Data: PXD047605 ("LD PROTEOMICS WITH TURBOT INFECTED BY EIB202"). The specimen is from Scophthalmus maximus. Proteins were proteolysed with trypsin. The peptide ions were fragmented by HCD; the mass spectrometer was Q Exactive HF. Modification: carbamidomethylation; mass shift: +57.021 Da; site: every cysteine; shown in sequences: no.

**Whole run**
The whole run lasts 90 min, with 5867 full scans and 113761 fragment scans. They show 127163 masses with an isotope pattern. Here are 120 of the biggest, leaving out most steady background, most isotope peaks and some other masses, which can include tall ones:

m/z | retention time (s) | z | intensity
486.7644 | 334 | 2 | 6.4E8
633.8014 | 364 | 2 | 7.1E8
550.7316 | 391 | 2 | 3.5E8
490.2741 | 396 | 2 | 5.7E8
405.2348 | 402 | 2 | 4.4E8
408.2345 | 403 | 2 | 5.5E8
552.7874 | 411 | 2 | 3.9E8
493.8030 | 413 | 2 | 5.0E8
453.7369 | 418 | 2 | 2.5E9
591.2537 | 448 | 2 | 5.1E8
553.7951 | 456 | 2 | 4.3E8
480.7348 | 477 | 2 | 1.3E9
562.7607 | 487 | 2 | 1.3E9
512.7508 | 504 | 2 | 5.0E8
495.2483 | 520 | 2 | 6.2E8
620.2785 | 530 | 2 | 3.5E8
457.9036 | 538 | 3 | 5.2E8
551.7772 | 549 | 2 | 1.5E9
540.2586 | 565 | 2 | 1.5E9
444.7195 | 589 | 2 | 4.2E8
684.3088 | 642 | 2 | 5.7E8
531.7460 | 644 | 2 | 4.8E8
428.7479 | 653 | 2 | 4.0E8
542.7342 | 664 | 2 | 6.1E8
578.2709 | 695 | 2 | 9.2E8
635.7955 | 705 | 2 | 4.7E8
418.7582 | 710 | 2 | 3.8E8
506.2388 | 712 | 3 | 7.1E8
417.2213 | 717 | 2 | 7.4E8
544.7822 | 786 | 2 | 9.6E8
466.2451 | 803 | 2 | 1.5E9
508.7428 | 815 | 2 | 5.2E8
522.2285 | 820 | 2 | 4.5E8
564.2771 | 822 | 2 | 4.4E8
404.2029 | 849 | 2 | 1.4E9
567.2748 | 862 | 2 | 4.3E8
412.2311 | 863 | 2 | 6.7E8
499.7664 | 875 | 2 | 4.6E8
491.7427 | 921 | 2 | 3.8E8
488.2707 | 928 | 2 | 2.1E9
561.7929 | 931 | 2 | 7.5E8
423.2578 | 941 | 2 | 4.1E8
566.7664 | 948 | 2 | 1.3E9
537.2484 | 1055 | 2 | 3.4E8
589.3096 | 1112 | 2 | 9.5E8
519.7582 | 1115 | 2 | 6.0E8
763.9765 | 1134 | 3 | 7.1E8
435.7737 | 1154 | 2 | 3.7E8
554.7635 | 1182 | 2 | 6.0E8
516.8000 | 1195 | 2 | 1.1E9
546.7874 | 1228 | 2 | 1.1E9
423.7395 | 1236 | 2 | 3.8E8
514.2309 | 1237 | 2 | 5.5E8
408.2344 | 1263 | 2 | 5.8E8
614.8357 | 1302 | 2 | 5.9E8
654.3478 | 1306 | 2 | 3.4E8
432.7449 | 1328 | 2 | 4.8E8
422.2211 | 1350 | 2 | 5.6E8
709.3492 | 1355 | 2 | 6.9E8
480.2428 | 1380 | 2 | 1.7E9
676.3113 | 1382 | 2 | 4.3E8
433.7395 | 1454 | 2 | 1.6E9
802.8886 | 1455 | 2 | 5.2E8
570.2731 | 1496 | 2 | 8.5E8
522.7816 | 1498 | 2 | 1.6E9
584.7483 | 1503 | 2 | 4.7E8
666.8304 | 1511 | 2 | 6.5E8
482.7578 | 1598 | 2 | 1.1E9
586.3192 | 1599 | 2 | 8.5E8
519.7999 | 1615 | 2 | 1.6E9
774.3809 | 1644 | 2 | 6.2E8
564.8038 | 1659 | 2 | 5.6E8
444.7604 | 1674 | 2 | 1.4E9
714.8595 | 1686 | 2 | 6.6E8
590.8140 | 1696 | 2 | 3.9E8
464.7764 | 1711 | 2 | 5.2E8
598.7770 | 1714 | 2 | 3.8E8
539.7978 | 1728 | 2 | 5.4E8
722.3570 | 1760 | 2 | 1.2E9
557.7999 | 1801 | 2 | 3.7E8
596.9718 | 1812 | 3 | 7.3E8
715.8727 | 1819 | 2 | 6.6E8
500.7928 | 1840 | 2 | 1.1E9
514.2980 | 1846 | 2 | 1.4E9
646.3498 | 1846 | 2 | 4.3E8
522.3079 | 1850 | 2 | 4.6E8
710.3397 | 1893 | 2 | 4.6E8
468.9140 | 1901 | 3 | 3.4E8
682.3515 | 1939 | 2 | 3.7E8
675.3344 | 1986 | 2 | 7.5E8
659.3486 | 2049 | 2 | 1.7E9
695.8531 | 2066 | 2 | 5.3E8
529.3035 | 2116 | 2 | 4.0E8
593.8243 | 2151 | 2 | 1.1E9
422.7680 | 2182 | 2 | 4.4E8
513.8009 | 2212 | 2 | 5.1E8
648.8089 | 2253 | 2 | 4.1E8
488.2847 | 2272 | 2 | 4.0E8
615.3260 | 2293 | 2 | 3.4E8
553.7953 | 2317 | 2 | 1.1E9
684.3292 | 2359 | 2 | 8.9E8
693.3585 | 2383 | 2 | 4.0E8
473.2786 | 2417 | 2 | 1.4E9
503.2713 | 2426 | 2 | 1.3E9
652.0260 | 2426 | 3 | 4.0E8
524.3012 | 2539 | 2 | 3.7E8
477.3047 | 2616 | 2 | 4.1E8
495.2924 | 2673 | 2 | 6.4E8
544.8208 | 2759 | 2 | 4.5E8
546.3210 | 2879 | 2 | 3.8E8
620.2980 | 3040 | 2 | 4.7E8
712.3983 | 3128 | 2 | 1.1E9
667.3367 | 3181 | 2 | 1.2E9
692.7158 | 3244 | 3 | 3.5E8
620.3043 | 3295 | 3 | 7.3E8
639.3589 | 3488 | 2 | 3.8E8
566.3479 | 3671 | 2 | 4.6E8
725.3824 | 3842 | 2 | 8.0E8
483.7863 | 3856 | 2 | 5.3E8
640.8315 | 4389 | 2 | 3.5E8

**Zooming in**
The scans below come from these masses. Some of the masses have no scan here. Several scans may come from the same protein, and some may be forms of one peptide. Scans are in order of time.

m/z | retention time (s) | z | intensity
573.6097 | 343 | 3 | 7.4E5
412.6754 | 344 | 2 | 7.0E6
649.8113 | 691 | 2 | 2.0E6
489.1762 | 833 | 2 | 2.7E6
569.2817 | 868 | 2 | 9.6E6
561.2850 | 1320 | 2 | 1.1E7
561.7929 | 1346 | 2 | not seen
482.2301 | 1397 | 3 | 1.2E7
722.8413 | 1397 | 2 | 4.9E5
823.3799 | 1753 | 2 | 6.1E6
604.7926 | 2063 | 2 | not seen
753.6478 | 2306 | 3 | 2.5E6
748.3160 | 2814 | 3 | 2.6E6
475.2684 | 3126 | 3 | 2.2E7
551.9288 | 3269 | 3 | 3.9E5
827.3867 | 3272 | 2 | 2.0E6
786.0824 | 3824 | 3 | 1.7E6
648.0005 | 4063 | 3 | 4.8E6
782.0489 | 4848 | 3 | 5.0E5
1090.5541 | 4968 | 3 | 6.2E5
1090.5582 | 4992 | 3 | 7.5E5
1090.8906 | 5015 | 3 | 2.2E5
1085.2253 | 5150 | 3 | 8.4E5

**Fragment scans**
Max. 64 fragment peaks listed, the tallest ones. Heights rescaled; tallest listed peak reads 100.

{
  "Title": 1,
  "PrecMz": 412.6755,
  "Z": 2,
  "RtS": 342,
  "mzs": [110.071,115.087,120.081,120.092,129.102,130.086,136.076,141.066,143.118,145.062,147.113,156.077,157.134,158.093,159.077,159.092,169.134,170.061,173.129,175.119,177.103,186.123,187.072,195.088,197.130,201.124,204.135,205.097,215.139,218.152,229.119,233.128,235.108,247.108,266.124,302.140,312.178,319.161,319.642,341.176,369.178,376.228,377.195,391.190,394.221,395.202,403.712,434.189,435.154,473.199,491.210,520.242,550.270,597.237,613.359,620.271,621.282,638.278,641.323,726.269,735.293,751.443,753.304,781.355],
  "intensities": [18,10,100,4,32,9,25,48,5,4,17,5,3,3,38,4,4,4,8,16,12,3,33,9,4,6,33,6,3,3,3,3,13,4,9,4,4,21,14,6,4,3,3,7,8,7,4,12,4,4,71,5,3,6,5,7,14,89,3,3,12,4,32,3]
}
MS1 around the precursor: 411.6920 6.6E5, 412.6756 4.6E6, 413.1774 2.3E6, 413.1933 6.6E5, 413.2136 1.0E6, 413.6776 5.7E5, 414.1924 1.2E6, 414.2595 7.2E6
Putative peptide: ADFGDDGK 99%
From: MACPF domain-containing protein (F2P81_016293, A0A6A4SHP5)
Interpreted peaks: 120.081: Imm-F, 129.102: y1-H2O, 130.086: y1-NH3, 147.113: y1, 159.077: a2, 177.103: int FG-CO, 186.123: y2-H2O, 187.072: b2, 204.135: y2, 205.097: int FG, 319.161: y3, 319.642: y6++, 434.189: y4, 435.154: int DFGD, 473.199: y5-H2O, 491.210: y5, 620.271: y6-H2O, 638.278: y6, 735.293: y7-H2O, 753.304: y7

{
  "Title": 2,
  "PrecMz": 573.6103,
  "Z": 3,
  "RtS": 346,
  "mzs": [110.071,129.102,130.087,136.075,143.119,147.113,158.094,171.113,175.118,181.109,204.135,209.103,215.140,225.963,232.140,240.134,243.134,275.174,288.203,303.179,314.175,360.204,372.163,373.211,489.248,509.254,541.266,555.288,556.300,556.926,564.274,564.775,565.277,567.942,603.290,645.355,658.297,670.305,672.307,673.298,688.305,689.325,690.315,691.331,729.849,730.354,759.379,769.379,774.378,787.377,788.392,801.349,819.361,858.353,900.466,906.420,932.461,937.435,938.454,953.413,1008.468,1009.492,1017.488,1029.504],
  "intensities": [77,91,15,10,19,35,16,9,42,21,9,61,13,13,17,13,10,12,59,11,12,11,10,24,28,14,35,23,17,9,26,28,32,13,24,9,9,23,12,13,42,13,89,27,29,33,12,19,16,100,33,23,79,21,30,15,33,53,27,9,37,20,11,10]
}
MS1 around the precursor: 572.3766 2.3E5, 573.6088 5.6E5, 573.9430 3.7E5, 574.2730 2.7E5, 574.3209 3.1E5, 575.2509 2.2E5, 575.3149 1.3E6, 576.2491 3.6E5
Putative peptide: KPCQSSVLESNEQGR 99%
From: MACPF domain-containing protein (F2P81_016293, A0A6A4SHP5)
Interpreted peaks: 158.094: y1-NH3, 175.118: y1, 232.140: y2, 360.204: y3, 489.248: y4, 567.942: p-NH3+++, 603.290: y5, 670.305: b6-H2O, 672.307: y6-H2O, 673.298: y6-NH3, 688.305: b6, 690.315: y6, 759.379: a7, 769.379: b7-H2O, 787.377: b7, 801.349: y7-H2O, 819.361: y7, 900.466: b8, 932.461: y8, 1029.504: b9

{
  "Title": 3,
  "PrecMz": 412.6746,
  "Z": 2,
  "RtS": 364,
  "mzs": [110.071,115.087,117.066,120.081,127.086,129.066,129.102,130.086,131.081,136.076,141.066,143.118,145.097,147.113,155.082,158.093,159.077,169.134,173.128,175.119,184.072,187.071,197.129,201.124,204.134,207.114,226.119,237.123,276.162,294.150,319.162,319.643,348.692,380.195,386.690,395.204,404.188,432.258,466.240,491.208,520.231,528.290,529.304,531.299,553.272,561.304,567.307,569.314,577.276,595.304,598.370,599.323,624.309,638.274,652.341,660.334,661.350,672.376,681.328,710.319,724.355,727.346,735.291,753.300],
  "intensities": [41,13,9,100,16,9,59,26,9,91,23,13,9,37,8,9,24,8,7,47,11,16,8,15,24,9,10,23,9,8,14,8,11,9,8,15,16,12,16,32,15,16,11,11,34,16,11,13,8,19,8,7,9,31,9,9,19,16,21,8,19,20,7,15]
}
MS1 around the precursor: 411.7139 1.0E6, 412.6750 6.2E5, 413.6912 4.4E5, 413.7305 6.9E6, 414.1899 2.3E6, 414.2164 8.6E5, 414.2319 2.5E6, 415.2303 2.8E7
Same precursor as scan 1 and at about the same time. The peaks in common include that scan's b2, y1, y2, y3, y5, y6, y6++ and y7.
Putative peptide: ADFGDDGK 99%
From: MACPF domain-containing protein (F2P81_016293, A0A6A4SHP5)
Interpreted peaks: 120.081: Imm-F, 129.102: y1-H2O, 130.086: y1-NH3, 147.113: y1, 159.077: a2, 187.071: b2, 204.134: y2, 319.162: y3, 319.643: y6++, 491.208: y5, 638.274: y6, 735.291: y7-H2O, 753.300: y7

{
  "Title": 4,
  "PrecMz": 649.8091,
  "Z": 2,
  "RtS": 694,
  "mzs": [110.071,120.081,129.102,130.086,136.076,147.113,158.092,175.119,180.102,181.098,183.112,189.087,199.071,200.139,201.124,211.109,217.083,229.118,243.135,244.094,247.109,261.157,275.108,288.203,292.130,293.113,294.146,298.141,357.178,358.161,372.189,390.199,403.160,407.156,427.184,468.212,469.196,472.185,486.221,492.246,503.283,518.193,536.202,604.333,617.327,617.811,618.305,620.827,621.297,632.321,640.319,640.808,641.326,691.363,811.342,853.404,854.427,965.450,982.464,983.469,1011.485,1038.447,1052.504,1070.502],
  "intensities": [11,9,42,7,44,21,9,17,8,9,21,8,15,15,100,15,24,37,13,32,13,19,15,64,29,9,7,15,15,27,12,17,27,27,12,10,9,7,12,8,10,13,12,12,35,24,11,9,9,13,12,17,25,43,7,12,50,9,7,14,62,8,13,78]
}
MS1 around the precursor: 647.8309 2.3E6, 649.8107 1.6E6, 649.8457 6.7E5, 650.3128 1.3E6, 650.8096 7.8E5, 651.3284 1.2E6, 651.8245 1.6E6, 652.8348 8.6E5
Putative peptide: EVSEYSTIENK 99%
From: MACPF domain-containing protein (F2P81_016293, A0A6A4SHP5)
Interpreted peaks: 129.102: y1-H2O, 130.086: y1-NH3, 136.076: Imm-Y, 147.113: y1, 189.087: int ST, 199.071: int SE-H2O, 201.124: a2, 211.109: b2-H2O, 217.083: int SE, 229.118: b2, 243.135: int IE, 244.094: int EN, 261.157: y2, 293.113: int EY, 298.141: b3-H2O, 357.178: int IEN, 372.189: y3-H2O, 390.199: y3, 427.184: b4-H2O, 503.283: y4, 604.333: y5, 640.808: p-H2O++, 691.363: y6, 854.427: y7, 965.450: y8-H2O, 983.469: y8, 1070.502: y9

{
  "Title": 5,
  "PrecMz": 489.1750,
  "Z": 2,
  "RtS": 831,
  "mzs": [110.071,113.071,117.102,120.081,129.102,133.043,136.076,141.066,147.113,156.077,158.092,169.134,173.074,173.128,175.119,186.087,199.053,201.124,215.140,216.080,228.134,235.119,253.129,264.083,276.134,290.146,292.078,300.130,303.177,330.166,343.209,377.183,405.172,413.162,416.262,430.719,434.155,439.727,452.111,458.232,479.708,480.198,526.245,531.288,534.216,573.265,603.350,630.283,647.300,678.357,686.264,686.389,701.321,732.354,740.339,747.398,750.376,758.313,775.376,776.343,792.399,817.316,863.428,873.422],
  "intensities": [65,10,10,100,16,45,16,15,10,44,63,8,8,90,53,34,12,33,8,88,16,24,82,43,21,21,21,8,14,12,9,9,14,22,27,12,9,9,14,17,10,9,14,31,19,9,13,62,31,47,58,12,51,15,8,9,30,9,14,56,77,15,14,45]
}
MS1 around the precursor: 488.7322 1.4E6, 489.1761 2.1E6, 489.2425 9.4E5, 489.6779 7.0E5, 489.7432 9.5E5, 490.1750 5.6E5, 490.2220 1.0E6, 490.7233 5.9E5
Putative peptide: CMCLCPH 95%
From: MACPF domain-containing protein (F2P81_016293, A0A6A4SHP5)
Interpreted peaks: 110.071: Imm-H, 133.043: a1, 156.077: y1, 235.119: y2-H2O, 253.129: y2, 264.083: a2, 292.078: b2, 413.162: y3, 434.155: int CLC, 452.111: b3, 526.245: y4, 817.316: y6

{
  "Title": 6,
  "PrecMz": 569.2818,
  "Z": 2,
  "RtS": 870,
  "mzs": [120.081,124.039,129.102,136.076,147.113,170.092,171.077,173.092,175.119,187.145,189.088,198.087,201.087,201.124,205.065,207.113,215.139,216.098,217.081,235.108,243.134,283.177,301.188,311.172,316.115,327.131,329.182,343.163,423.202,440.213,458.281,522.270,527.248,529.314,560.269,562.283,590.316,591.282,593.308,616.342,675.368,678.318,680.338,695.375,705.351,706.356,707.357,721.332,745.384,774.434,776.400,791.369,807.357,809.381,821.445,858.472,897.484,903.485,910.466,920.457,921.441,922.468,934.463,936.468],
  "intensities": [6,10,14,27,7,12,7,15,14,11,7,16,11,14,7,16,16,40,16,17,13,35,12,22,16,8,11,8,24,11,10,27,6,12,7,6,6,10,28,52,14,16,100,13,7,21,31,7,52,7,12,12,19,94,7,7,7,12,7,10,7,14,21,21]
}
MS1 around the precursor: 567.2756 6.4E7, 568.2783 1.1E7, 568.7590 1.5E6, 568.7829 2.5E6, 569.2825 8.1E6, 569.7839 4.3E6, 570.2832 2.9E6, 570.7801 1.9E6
Putative peptide: GGTLESAVTM(+15.99)R 99%
From: MACPF domain-containing protein (F2P81_016293, A0A6A4SHP5)
Interpreted peaks: 175.119: y1, 198.087: b3-H2O, 216.098: b3, 301.188: a4, 311.172: b4-H2O, 329.182: b4, 423.202: y3, 440.213: b5-H2O, 522.270: y4, 527.248: b6-H2O, 593.308: y5, 616.342: y6-CH4SO, 680.338: y6, 745.384: y7-CH4SO, 791.369: y7-H2O, 809.381: y7, 858.472: y8-CH4SO, 922.468: y8

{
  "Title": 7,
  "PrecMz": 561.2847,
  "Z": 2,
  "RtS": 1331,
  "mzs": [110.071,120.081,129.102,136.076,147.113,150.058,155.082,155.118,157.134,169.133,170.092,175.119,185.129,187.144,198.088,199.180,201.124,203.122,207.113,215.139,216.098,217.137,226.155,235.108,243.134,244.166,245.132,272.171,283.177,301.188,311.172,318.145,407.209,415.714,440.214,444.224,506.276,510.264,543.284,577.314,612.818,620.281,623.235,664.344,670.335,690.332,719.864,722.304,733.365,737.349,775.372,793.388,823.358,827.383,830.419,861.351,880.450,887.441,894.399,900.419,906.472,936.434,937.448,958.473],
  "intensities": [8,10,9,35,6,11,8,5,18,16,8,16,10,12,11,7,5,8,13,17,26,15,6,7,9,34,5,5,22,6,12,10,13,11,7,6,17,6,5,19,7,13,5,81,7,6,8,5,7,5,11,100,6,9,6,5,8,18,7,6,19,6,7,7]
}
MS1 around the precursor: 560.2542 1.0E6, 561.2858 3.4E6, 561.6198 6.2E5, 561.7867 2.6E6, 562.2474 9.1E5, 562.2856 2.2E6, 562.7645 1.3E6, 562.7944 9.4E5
Compared with scan 6, this peptide measures about 15.99 Da lighter. The peaks in common include that scan's b3 and y1. Shifted by that mass: that scan's y3 to 407.209, y4 to 506.276, y5 to 577.314, y6 to 664.344, y7 to 793.388.
Putative peptide: GGTLESAVTMR 99%
From: MACPF domain-containing protein (F2P81_016293, A0A6A4SHP5)
Interpreted peaks: 175.119: y1, 198.088: b3-H2O, 216.098: b3, 311.172: b4-H2O, 407.209: y3, 440.214: b5-H2O, 506.276: y4, 577.314: y5, 664.344: y6, 775.372: y7-H2O, 793.388: y7, 906.472: y8

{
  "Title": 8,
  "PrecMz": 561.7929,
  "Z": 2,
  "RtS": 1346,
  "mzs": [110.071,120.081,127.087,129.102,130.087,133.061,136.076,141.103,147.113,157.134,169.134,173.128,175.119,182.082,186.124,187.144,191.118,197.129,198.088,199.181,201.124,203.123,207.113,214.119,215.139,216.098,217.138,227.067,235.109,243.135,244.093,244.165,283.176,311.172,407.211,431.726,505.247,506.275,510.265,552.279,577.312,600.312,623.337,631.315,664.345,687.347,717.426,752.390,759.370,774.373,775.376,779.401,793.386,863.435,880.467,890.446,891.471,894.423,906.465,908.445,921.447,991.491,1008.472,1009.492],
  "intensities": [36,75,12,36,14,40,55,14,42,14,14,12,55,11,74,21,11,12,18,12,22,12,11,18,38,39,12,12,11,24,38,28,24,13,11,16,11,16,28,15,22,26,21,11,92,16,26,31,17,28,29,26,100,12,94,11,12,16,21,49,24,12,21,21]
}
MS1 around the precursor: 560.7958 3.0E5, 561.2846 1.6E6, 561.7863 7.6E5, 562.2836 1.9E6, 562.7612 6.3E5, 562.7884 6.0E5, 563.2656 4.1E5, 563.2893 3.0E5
Putative peptide: GGTLESAVTMR via the M+1 peak 90%
From: MACPF domain-containing protein (F2P81_016293, A0A6A4SHP5)
Interpreted peaks: 175.119: y1, 198.088: b3-H2O, 216.098: b3, 311.172: b4-H2O, 407.211: y3, 506.275: y4, 552.279: p-H2O++, 577.312: y5, 664.345: y6, 775.376: y7-H2O, 793.386: y7, 906.465: y8

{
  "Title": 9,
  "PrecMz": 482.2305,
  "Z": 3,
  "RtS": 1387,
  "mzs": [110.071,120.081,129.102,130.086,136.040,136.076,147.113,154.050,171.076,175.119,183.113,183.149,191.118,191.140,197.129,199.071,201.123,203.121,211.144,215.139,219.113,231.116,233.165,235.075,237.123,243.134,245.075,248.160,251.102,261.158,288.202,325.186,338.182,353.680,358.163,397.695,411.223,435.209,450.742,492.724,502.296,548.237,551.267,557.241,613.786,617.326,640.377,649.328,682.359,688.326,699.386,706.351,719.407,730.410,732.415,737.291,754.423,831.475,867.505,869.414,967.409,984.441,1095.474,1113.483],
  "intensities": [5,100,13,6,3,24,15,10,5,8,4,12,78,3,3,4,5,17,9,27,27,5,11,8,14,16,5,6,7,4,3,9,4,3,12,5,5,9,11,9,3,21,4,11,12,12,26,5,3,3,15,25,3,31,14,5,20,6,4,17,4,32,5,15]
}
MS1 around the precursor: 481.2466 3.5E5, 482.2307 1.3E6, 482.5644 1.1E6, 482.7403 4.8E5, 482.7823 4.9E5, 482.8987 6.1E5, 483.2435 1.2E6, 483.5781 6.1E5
Putative peptide: AFLEDYGTHYTK 99%
From: MACPF domain-containing protein (F2P81_016293, A0A6A4SHP5)
Interpreted peaks: 110.071: Imm-H, 120.081: Imm-F, 129.102: y1-H2O, 130.086: y1-NH3, 136.076: Imm-Y, 147.113: y1, 191.118: a2, 215.139: int LE-CO, 219.113: b2, 233.165: int FL-CO, 243.134: int LE, 245.075: int ED, 248.160: y2, 261.158: int FL, 353.680: y6++, 358.163: int LED, 411.223: y3, 435.209: y7++, 492.724: y8++, 548.237: y9-H2O++, 557.241: y9++, 613.786: y10++, 649.328: y5, 706.351: y6, 869.414: y7, 967.409: y8-NH3, 984.441: y8, 1095.474: y9-H2O, 1113.483: y9

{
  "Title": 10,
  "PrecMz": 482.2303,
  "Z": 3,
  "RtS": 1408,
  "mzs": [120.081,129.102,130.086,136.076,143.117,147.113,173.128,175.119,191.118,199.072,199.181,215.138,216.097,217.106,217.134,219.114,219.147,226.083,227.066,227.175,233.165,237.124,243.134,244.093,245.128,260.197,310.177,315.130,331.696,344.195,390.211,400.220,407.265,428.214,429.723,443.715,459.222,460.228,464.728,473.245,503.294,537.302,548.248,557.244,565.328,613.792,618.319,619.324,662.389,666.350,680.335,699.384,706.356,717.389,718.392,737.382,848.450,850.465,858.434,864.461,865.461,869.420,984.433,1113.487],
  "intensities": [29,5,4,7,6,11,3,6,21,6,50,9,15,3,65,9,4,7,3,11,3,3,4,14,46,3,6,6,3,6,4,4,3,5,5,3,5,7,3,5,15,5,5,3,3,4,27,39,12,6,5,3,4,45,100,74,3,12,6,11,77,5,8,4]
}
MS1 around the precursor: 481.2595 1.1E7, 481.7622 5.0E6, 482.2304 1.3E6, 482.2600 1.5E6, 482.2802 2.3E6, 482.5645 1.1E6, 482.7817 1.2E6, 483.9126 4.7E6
Same precursor as scan 9 and at about the same time. Recurring here: scan 9's b2, y1, y6, y7, y8, y9, y9++ and y10++.
Putative peptide: AFLEDYGTHYTK 85% or something else 15%
From: MACPF domain-containing protein (F2P81_016293, A0A6A4SHP5)
Interpreted peaks: 120.081: Imm-F, 129.102: y1-H2O, 130.086: y1-NH3, 136.076: Imm-Y, 147.113: y1, 191.118: a2, 219.114: b2, 548.248: y9-H2O++, 557.244: y9++, 613.792: y10++, 706.356: y6, 869.420: y7, 984.433: y8, 1113.487: y9

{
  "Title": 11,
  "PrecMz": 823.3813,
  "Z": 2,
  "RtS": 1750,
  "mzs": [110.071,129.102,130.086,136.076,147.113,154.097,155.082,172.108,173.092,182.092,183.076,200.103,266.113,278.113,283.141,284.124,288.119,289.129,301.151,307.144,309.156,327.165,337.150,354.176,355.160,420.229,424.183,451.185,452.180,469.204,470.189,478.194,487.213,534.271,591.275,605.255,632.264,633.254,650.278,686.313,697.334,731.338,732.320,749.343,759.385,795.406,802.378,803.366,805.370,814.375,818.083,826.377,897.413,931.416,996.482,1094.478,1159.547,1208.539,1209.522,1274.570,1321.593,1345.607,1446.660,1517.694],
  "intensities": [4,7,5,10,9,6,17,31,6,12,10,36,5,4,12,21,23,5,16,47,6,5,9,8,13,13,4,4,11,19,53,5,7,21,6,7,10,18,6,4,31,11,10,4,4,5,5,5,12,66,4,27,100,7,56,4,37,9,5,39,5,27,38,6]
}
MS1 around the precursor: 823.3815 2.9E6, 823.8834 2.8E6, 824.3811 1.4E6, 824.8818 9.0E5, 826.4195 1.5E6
Putative peptide: QATADYVAEYNICK 99%
From: MACPF domain-containing protein (F2P81_016293, A0A6A4SHP5)
Interpreted peaks: 129.102: y1-H2O, 130.086: y1-NH3, 136.076: Imm-Y, 147.113: y1, 155.082: int AT-H2O, 172.108: a2, 173.092: int AT, 182.092: b2-H2O, 183.076: b2-NH3, 200.103: b2, 278.113: int YN, 283.141: b3-H2O, 284.124: b3-NH3, 288.119: int TAD, 301.151: b3, 307.144: y2, 354.176: b4-H2O, 355.160: b4-NH3, 420.229: y3, 451.185: int TADY, 469.204: b5-H2O, 470.189: b5-NH3, 478.194: int AEYN, 487.213: b5, 534.271: y4, 632.264: b6-H2O, 633.254: b6-NH3, 650.278: b6, 697.334: y5, 731.338: b7-H2O, 732.320: b7-NH3, 749.343: b7, 802.378: b8-H2O, 814.375: p-H2O++, 826.377: y6, 897.413: y7, 931.416: b9-H2O, 996.482: y8, 1094.478: b10-H2O, 1159.547: y9, 1274.570: y10, 1345.607: y11, 1446.660: y12, 1517.694: y13

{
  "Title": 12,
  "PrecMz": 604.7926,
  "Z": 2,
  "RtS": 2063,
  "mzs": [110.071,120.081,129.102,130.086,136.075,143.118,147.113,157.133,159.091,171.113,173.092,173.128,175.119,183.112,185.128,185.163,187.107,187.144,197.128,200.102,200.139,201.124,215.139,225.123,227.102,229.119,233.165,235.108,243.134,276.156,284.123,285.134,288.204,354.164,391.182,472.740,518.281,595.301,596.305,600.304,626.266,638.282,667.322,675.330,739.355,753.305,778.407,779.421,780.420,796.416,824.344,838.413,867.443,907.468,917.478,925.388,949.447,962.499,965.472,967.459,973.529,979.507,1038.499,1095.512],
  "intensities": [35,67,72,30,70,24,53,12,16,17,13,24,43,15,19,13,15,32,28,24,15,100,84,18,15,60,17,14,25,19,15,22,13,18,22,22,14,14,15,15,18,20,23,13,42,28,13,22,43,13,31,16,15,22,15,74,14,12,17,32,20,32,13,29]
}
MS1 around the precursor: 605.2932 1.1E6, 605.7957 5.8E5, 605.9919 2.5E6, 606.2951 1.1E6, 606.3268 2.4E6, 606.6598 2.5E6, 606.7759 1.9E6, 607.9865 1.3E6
Against scan 1, the neutral mass is about 384.23 Da heavier. Shared peaks include that scan's y1, y6 and y7.
Putative peptide: LGITADFGDDGK 95%
From: MACPF domain-containing protein (F2P81_016293, A0A6A4SHP5)
Interpreted peaks: 120.081: Imm-F, 129.102: y1-H2O, 130.086: y1-NH3, 143.118: a2, 147.113: y1, 171.113: b2, 187.107: y2-NH3, 638.282: y6, 753.305: y7, 824.344: y8, 925.388: y9, 1095.512: y11

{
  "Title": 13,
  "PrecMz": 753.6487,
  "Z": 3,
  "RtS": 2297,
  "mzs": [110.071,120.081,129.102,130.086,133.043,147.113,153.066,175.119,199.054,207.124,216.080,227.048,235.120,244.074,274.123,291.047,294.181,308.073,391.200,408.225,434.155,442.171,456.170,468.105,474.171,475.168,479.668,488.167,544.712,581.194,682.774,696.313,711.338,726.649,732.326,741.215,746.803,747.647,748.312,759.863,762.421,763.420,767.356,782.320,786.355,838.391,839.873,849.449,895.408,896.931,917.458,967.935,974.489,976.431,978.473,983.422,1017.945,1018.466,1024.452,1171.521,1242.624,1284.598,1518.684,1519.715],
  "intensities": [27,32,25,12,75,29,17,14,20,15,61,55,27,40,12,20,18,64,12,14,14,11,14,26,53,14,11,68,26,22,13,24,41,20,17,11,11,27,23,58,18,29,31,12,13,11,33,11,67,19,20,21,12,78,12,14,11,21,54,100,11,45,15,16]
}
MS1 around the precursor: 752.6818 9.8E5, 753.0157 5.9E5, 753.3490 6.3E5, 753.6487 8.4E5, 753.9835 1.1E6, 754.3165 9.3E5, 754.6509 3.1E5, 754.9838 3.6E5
Putative peptide: CM(+15.99)CLCPHLFEGAACQNFK 99%
From: MACPF domain-containing protein (F2P81_016293, A0A6A4SHP5)
Interpreted peaks: 110.071: Imm-H, 120.081: Imm-F, 129.102: y1-H2O, 130.086: y1-NH3, 133.043: a1, 147.113: y1, 207.124: int PH-CO, 235.120: int PH, 244.074: b2-CH4SO, 274.123: int CL, 294.181: y2, 308.073: b2, 391.200: y3-NH3, 408.225: y3, 434.155: int CLC, 468.105: b3, 488.167: b7++, 544.712: b8++, 581.194: b4, 682.774: b10++, 696.313: y5, 711.338: y12++, 741.215: b5, 746.803: b12++, 747.647: p-H2O+++, 759.863: y13++, 767.356: y6, 782.320: b13++, 838.391: y7, 839.873: y14++, 895.408: y8, 967.935: y16-NH3++, 976.431: y16++, 1024.452: y9, 1171.521: y10, 1284.598: y11

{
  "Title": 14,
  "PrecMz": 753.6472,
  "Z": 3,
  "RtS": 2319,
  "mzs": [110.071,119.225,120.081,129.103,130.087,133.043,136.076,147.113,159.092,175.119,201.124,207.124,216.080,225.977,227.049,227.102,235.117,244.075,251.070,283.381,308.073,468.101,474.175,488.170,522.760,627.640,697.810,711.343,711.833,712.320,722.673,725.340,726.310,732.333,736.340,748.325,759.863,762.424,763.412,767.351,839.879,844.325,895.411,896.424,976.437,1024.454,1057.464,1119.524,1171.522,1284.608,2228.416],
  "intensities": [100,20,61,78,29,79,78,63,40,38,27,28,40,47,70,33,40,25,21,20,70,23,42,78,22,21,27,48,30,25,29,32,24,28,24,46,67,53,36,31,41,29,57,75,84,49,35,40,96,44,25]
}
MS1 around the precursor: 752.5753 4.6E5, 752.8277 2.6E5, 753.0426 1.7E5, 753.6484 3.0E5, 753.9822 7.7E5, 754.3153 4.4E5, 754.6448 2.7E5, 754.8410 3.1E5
The same precursor as scan 13 and at about the same time. Recurring here: that scan's y8, y9, y10, y11, y12++, y13++, y14++ and y16++.
Putative peptide: CM(+15.99)CLCPHLFEGAACQNFK 99%
From: MACPF domain-containing protein (F2P81_016293, A0A6A4SHP5)
Interpreted peaks: 110.071: Imm-H, 120.081: Imm-F, 129.103: y1-H2O, 130.087: y1-NH3, 133.043: a1, 147.113: y1, 207.124: int PH-CO, 235.117: int PH, 244.075: b2-CH4SO, 308.073: b2, 468.101: b3, 474.175: int ACQN, 488.170: b7++, 711.343: y12++, 759.863: y13++, 767.351: y6, 839.879: y14++, 895.411: y8, 896.424: y15++, 976.437: y16++, 1024.454: y9, 1171.522: y10, 1284.608: y11

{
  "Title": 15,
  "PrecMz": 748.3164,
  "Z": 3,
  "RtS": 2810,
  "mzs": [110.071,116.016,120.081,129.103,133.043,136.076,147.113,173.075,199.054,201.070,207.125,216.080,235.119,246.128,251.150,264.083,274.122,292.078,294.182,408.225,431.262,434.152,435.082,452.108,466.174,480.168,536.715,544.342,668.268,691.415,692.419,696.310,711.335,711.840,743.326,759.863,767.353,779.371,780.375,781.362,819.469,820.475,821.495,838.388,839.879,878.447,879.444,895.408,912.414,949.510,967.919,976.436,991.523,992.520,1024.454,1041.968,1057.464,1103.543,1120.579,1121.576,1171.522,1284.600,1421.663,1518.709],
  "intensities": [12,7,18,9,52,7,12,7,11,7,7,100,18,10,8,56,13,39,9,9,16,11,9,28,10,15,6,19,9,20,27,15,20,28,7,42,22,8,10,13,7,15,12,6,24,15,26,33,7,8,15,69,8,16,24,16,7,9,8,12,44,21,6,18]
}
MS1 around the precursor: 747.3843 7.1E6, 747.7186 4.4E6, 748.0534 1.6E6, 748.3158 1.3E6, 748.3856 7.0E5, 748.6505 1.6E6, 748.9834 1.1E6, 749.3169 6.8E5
Relative to scan 14, the neutral mass is about 15.99 Da lighter. The peaks in common include that scan's y8, y9, y10, y11, y12++, y13++, y14++ and y16++. Moved by the same mass, divided by the ion's charge: that scan's b2 to 292.078, b3 to 452.108, b7++ to 480.168.
Putative peptide: CMCLCPHLFEGAACQNFK 99%
From: MACPF domain-containing protein (F2P81_016293, A0A6A4SHP5)
Interpreted peaks: 110.071: Imm-H, 120.081: Imm-F, 129.103: y1-H2O, 133.043: a1, 147.113: y1, 207.125: int PH-CO, 235.119: int PH, 246.128: int CL-CO, 251.150: int HL, 264.083: a2, 274.122: int CL, 292.078: b2, 294.182: y2, 408.225: y3, 434.152: int CLC, 452.108: b3, 480.168: b7++, 536.715: b8++, 696.310: y5, 711.335: y12++, 711.840: y12++ 13C, 759.863: y13++, 767.353: y6, 838.388: y7, 839.879: y14++, 895.408: y8, 967.919: y16-NH3++, 976.436: y16++, 1024.454: y9, 1041.968: y17++, 1171.522: y10, 1284.600: y11, 1421.663: y12, 1518.709: y13

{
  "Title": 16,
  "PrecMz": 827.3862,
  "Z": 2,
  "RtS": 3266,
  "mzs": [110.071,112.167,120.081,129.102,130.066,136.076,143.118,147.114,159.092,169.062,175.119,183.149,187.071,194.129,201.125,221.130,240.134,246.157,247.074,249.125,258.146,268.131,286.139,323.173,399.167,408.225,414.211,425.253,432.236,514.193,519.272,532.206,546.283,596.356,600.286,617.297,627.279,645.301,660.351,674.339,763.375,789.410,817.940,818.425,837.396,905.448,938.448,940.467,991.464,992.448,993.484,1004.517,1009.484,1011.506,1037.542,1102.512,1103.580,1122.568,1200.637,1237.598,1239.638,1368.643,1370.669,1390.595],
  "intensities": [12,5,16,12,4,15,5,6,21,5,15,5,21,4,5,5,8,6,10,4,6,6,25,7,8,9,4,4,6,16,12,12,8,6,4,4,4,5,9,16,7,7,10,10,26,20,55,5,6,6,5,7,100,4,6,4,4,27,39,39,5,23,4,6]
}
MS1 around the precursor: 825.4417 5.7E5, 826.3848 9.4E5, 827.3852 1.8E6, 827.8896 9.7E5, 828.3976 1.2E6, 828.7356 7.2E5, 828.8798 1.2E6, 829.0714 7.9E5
Putative peptide: EGVMDIATYQNWAR 99%
From: MACPF domain-containing protein (F2P81_016293, A0A6A4SHP5)
Interpreted peaks: 136.076: Imm-Y, 159.092: Imm-W, 169.062: b2-H2O, 175.119: y1, 187.071: b2, 246.157: y2, 247.074: int MD, 258.146: a3, 268.131: b3-H2O, 286.139: b3, 399.167: b4-H2O, 432.236: y3, 514.193: b5-H2O, 532.206: b5, 546.283: y4, 617.297: a6, 627.279: b6-H2O, 645.301: b6, 674.339: y5, 837.396: y6, 938.448: y7, 991.464: y8-H2O, 992.448: y8-NH3, 1009.484: y8, 1122.568: y9, 1237.598: y10, 1368.643: y11, 1390.595: b12-H2O

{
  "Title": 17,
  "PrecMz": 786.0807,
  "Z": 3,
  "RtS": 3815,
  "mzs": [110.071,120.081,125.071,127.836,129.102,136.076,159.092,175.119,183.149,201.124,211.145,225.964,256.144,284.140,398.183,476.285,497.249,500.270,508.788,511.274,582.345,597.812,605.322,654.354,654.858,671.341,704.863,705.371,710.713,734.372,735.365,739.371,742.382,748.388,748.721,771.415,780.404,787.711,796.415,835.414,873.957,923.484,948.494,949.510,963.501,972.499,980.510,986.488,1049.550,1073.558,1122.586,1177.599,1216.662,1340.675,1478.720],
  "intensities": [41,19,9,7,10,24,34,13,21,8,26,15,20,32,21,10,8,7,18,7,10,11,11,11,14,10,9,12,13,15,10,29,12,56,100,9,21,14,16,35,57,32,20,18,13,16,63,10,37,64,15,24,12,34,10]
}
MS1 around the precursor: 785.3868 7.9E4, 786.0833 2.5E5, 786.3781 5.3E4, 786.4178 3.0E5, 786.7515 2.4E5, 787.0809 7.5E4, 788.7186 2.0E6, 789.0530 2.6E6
Putative peptide: LPWNVGVLHYQTLTEETLSR 99%
From: MACPF domain-containing protein (F2P81_016293, A0A6A4SHP5)
Interpreted peaks: 110.071: Imm-H, 136.076: Imm-Y, 159.092: Imm-W, 175.119: y1, 183.149: a2, 201.124: int LS, 211.145: b2, 256.144: int PW-CO, 284.140: int PW, 398.183: int PWN, 476.285: y4, 497.249: int PWNV, 500.270: b9-NH3++, 508.788: b9++, 511.274: b4, 605.322: y5, 654.354: b11++, 654.858: b11++ 13C, 704.863: b12++, 705.371: b12++ 13C, 734.372: y6, 739.371: y12++, 748.388: y19+++, 748.721: y19+++ 13C, 780.404: p-NH3+++, 835.414: y7, 873.957: y15++, 923.484: y16++, 948.494: y8, 980.510: y17++, 1049.550: y9, 1073.558: y18++, 1177.599: y10, 1340.675: y11

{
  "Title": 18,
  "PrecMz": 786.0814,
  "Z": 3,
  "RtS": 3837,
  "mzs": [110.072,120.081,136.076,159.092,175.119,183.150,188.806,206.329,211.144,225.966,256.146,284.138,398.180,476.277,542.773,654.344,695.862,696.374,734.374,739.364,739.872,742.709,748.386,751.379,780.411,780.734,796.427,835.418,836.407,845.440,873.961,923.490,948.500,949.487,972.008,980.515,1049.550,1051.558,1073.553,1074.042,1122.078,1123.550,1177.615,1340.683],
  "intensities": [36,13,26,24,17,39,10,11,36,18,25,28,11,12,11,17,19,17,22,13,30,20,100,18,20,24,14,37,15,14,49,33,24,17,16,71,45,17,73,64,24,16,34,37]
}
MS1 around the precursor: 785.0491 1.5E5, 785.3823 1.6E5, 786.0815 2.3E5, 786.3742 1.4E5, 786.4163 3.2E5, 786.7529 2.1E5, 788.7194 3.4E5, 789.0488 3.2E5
Same precursor as scan 17 and at about the same time. The peaks in common include scan 17's y10, y11, y12++, y15++, y16++, y17++, y18++ and y19+++.
Putative peptide: LPWNVGVLHYQTLTEETLSR 99%
From: MACPF domain-containing protein (F2P81_016293, A0A6A4SHP5)
Interpreted peaks: 110.072: Imm-H, 136.076: Imm-Y, 159.092: Imm-W, 175.119: y1, 183.150: a2, 211.144: b2, 256.146: int PW-CO, 284.138: int PW, 398.180: int PWN, 476.277: y4, 654.344: b11++, 695.862: b12-H2O++, 734.374: y6, 739.364: y12++, 748.386: y19+++, 780.411: p-NH3+++, 835.418: y7, 845.440: y14++, 873.961: y15++, 923.490: y16++, 948.500: y8, 972.008: y17-NH3++, 980.515: y17++, 1049.550: y9, 1073.553: y18++, 1122.078: y19++, 1177.615: y10, 1340.683: y11

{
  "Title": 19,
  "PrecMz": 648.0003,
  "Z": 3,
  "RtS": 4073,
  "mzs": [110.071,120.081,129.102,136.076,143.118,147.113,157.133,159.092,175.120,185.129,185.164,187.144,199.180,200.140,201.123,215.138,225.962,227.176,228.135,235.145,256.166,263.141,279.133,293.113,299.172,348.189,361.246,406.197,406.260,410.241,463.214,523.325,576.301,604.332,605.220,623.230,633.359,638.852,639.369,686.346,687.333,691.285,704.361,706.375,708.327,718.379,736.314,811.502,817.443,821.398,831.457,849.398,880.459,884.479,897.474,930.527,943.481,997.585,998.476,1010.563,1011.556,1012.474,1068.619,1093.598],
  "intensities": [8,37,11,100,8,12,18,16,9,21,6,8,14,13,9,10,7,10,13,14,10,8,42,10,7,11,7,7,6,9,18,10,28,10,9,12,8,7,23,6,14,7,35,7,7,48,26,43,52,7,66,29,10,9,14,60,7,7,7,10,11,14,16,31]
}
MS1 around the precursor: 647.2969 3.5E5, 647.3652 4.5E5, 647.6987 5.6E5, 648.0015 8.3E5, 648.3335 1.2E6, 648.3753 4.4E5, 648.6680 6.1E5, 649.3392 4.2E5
Putative peptide: SGGEYELIYVLNQDTIK 99%
From: MACPF domain-containing protein (F2P81_016293, A0A6A4SHP5)
Interpreted peaks: 129.102: y1-H2O, 136.076: Imm-Y, 147.113: y1, 361.246: y3, 406.197: int YEL, 604.332: y5, 605.220: b6-H2O, 623.230: b6, 718.379: y6, 736.314: b7, 831.457: y7, 849.398: b8, 930.527: y8, 1012.474: b9, 1093.598: y9
Probably co-isolated: IAAATIGNANILLQIDNSK/3 at m/z 647.37, with 185.129: b2, 256.166: b3, 348.189: y3, 463.214: y4, 576.301: y5, 704.361: y6, 817.443: y7, 897.474: b10, 1010.563: b11

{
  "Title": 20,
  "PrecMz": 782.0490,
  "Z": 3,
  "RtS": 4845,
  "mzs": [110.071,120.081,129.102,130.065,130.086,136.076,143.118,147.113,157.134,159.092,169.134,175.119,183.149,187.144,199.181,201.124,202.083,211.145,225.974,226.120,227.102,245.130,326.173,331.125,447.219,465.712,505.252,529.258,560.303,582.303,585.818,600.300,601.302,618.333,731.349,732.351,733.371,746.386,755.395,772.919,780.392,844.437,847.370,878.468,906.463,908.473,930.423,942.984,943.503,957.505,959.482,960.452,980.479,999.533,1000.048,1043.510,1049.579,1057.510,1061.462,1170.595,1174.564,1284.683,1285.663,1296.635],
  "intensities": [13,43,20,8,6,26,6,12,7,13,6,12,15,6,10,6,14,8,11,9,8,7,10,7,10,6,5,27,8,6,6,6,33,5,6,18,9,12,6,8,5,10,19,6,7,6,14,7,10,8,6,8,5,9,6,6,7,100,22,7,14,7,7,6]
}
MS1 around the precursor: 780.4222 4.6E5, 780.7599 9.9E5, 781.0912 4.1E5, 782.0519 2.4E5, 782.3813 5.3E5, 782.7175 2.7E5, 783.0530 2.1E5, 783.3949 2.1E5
Putative peptide: NSEPEPIYMLIPLDMPGANSR 99%
From: MACPF domain-containing protein (F2P81_016293, A0A6A4SHP5)
Interpreted peaks: 136.076: Imm-Y, 175.119: y1, 183.149: int PI-CO, 202.083: b2, 211.145: int PI, 226.120: int PGA, 227.102: int EP, 326.173: int PLD, 331.125: b3, 505.252: int PIYM, 529.258: y10++, 600.300: int PEPIY, 601.302: y6, 618.333: int PIYML, 731.349: int PEPIYM, 732.351: y7, 780.392: y14-H2O++, 847.370: y8, 930.423: b8, 960.452: y9, 1057.510: y10, 1061.462: b9, 1170.595: y11

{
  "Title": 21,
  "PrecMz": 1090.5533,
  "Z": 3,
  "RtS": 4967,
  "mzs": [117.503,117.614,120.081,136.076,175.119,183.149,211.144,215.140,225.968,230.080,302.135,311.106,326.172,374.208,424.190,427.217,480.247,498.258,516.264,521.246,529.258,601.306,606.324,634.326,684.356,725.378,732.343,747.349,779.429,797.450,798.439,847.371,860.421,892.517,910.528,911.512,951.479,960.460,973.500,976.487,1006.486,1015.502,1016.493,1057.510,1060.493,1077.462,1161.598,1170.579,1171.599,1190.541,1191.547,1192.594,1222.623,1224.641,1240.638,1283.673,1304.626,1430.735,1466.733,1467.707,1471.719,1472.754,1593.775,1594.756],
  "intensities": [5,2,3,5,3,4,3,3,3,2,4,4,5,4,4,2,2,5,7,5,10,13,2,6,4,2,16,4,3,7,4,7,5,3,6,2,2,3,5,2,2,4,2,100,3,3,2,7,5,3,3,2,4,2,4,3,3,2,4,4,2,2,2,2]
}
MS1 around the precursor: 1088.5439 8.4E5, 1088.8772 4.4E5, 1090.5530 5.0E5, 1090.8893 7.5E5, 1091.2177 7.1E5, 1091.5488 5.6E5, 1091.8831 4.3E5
Compared with scan 20, the neutral mass is about 925.51 Da heavier. Shared peaks include scan 20's y1, y6, y7, y8, y9, y10, y10++ and y11.
Putative peptide: TITEAPALLNSEPEPIYM(+15.99)LIPLDMPGANSR 99%
From: MACPF domain-containing protein (F2P81_016293, A0A6A4SHP5)
Interpreted peaks: 136.076: Imm-Y, 175.119: y1, 183.149: int PI-CO, 211.144: int PI, 215.140: b2, 302.135: int TEA, 311.106: int YM(+15.99), 326.172: int PLD, 374.208: int PIY, 424.190: y8++, 427.217: b4-H2O, 498.258: b5-H2O, 516.264: b5, 529.258: y10++, 601.306: y6, 634.326: int PIYM(+15.99)L, 684.356: b7, 732.343: y7, 779.429: b8-H2O, 797.450: b8, 847.371: y8, 892.517: b9-H2O, 910.528: b9, 960.460: y9, 1015.502: y18++, 1057.510: y10, 1170.579: y11, 1222.623: b12-H2O, 1240.638: b12, 1283.673: y12, 1466.733: b14, 1593.775: y14

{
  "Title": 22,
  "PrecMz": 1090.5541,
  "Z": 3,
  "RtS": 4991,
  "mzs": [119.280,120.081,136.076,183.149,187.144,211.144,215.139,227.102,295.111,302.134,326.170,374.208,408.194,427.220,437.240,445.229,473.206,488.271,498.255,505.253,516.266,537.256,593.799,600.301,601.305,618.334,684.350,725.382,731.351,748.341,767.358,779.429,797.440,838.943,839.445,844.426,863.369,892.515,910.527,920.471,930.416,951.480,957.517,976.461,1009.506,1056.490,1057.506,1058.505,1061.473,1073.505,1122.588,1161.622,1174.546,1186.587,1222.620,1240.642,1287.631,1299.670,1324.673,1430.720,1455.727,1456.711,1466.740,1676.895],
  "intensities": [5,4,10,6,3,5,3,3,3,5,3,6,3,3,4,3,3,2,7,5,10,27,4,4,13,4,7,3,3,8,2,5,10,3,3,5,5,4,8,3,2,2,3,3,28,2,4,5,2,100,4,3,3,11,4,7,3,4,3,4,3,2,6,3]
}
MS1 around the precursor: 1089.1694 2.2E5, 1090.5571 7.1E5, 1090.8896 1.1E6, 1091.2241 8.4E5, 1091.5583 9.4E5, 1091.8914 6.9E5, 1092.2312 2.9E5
Same precursor as scan 21 and at about the same time. A modification may sit on another residue here, which would move the fragments between the two sites. Shared peaks include scan 21's b2, b5, b7, b8, b9, b12, b14 and y6.
Putative peptide: TITEAPALLNSEPEPIYMLIPLDM(+15.99)PGANSR 99%
From: MACPF domain-containing protein (F2P81_016293, A0A6A4SHP5)
Interpreted peaks: 136.076: Imm-Y, 183.149: int PI-CO, 187.144: a2, 211.144: int PI, 215.139: b2, 227.102: int EP, 295.111: int YM, 302.134: int TEA, 326.170: int PLD, 374.208: int PIY, 408.194: int IYM, 427.220: b4-H2O, 437.240: int PEPI, 445.229: b4, 473.206: int PLDM(+15.99), 488.271: a5, 498.255: b5-H2O, 505.253: y10-CH4SO++, 516.266: b5, 537.256: y10++, 593.799: y11++, 600.301: int PEPIY, 601.305: y6, 618.334: int PIYML, 684.350: b7, 748.341: y7, 779.429: b8-H2O, 797.440: b8, 863.369: y8, 892.515: b9-H2O, 910.527: b9, 976.461: y9, 1009.506: y10-CH4SO, 1073.505: y10, 1122.588: y11-CH4SO, 1186.587: y11, 1222.620: b12-H2O, 1240.642: b12, 1299.670: y12, 1430.720: y13, 1466.740: b14

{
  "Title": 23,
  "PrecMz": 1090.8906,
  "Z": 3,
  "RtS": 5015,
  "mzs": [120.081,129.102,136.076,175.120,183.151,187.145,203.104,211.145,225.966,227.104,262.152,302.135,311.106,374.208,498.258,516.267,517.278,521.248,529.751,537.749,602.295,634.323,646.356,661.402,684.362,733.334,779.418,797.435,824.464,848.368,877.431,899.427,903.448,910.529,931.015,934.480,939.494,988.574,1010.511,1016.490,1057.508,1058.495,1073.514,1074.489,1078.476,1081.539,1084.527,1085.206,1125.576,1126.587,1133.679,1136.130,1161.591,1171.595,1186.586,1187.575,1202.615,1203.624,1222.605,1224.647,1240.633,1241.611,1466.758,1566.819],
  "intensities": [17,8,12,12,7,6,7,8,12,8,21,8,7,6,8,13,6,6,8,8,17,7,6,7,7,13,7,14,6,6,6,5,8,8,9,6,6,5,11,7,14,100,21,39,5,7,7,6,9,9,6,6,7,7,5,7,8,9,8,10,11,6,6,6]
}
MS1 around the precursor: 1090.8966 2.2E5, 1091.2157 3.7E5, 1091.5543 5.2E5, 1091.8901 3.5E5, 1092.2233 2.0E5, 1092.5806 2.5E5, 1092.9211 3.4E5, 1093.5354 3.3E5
Against scan 22, this peptide measures about 1.01 Da heavier. The peaks in common include that scan's b5, b7, b8, b9, b12 and b14.
Putative peptide: TITEAPALLNSEPEPIYM(+15.99)LIPLDMPGAN(+0.98)SR 80% or something else 20%
From: MACPF domain-containing protein (F2P81_016293, A0A6A4SHP5), if the peptide is right
Interpreted peaks: 136.076: Imm-Y, 175.120: y1, 183.151: int PI-CO, 187.145: a2, 211.145: int PI, 227.104: int EP, 262.152: y2, 302.135: int TEA, 311.106: int YM(+15.99), 374.208: int PIY, 498.258: b5-H2O, 516.267: b5, 521.248: int PIYM(+15.99), 529.751: y10++, 602.295: y6, 634.323: y12-NH3++, 684.362: b7, 733.334: y7, 779.418: b8-H2O, 797.435: b8, 848.368: y8, 910.529: b9, 1058.495: y10, 1085.206: p-NH3+++, 1171.595: y11, 1240.633: b12, 1466.758: b14

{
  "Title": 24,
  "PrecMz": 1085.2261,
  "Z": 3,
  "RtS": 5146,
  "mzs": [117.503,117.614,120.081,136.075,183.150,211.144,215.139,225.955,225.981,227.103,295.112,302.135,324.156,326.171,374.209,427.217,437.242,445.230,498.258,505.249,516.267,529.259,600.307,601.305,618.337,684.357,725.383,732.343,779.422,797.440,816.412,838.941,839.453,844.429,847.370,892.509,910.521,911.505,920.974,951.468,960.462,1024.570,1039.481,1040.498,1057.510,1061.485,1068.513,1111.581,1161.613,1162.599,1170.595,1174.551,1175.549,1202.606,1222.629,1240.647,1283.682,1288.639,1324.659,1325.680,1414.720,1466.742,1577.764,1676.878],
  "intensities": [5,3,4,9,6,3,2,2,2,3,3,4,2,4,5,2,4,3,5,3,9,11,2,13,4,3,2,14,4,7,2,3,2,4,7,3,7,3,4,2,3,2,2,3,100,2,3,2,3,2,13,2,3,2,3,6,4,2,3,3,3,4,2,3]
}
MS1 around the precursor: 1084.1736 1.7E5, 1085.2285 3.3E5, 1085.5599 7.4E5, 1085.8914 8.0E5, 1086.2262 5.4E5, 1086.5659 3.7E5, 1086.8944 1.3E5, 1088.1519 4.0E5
Relative to scan 21, the neutral mass is about 15.98 Da lighter. The peaks in common include that scan's y6, y7, y8, y9, y10, y10++, y11 and y12.
Putative peptide: TITEAPALLNSEPEPIYMLIPLDMPGANSR 99%
From: MACPF domain-containing protein (F2P81_016293, A0A6A4SHP5)
Interpreted peaks: 136.075: Imm-Y, 183.150: int PI-CO, 211.144: int PI, 215.139: b2, 227.103: int EP, 295.112: int YM, 302.135: int TEA, 324.156: int PEP, 326.171: int PLD, 374.209: int PIY, 427.217: b4-H2O, 437.242: int PEPI, 445.230: b4, 498.258: b5-H2O, 505.249: int PIYM, 516.267: b5, 529.259: y10++, 600.307: int PEPIY, 601.305: y6, 618.337: int PIYML, 684.357: b7, 732.343: y7, 797.440: b8, 847.370: y8, 892.509: b9-H2O, 910.521: b9, 960.462: y9, 1024.570: b10, 1057.510: y10, 1170.595: y11, 1222.629: b12-H2O, 1240.647: b12, 1283.682: y12, 1414.720: y13, 1466.742: b14, 1676.878: b16

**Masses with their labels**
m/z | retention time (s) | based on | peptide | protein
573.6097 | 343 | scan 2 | KPCQSSVLESNEQGR | MACPF domain-containing protein (A0A6A4SHP5)
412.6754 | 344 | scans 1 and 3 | ADFGDDGK | MACPF domain-containing protein (A0A6A4SHP5)
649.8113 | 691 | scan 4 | EVSEYSTIENK | MACPF domain-containing protein (A0A6A4SHP5)
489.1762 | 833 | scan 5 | CMCLCPH | MACPF domain-containing protein (A0A6A4SHP5)
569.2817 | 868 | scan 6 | GGTLESAVTM(+15.99)R | MACPF domain-containing protein (A0A6A4SHP5)
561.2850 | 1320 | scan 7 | GGTLESAVTMR | MACPF domain-containing protein (A0A6A4SHP5)
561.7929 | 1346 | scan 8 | GGTLESAVTMR via the M+1 peak | MACPF domain-containing protein (A0A6A4SHP5)
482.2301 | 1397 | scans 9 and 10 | AFLEDYGTHYTK | MACPF domain-containing protein (A0A6A4SHP5)
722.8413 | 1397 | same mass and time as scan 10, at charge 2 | AFLEDYGTHYTK | MACPF domain-containing protein (A0A6A4SHP5)
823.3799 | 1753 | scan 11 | QATADYVAEYNICK | MACPF domain-containing protein (A0A6A4SHP5)
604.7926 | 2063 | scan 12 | LGITADFGDDGK | MACPF domain-containing protein (A0A6A4SHP5)
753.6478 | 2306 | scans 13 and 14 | CM(+15.99)CLCPHLFEGAACQNFK | MACPF domain-containing protein (A0A6A4SHP5)
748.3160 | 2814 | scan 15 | CMCLCPHLFEGAACQNFK | MACPF domain-containing protein (A0A6A4SHP5)
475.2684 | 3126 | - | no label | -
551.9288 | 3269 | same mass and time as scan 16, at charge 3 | EGVMDIATYQNWAR | MACPF domain-containing protein (A0A6A4SHP5)
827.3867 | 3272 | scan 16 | EGVMDIATYQNWAR | MACPF domain-containing protein (A0A6A4SHP5)
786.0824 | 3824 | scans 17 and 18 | LPWNVGVLHYQTLTEETLSR | MACPF domain-containing protein (A0A6A4SHP5)
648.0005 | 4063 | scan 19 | SGGEYELIYVLNQDTIK | MACPF domain-containing protein (A0A6A4SHP5)
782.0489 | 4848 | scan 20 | NSEPEPIYMLIPLDMPGANSR | MACPF domain-containing protein (A0A6A4SHP5)
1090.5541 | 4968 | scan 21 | TITEAPALLNSEPEPIYM(+15.99)LIPLDMPGANSR | MACPF domain-containing protein (A0A6A4SHP5)
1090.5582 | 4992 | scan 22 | TITEAPALLNSEPEPIYMLIPLDM(+15.99)PGANSR | MACPF domain-containing protein (A0A6A4SHP5)
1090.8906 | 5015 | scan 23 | TITEAPALLNSEPEPIYM(+15.99)LIPLDMPGAN(+0.98)SR (uncertain) | MACPF domain-containing protein (A0A6A4SHP5), if the peptide is right
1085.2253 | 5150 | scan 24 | TITEAPALLNSEPEPIYMLIPLDMPGANSR | MACPF domain-containing protein (A0A6A4SHP5)

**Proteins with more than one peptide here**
- Scans 1, 2, 3, 4, 5, 6, 7, 8, 9, 10, 11, 12, 13, 14, 15, 16, 17, 18, 19, 20, 21, 22 and 24: 14 peptides of MACPF domain-containing protein (F2P81_016293, A0A6A4SHP5). These scans cover residues 299-310, 314-330, 349-356, 390-400, 406-449, 455-468, 485-502, 677-691, 732-751, 808-818 and 909-920 of its 1107 residues. Scan 23 may belong here too.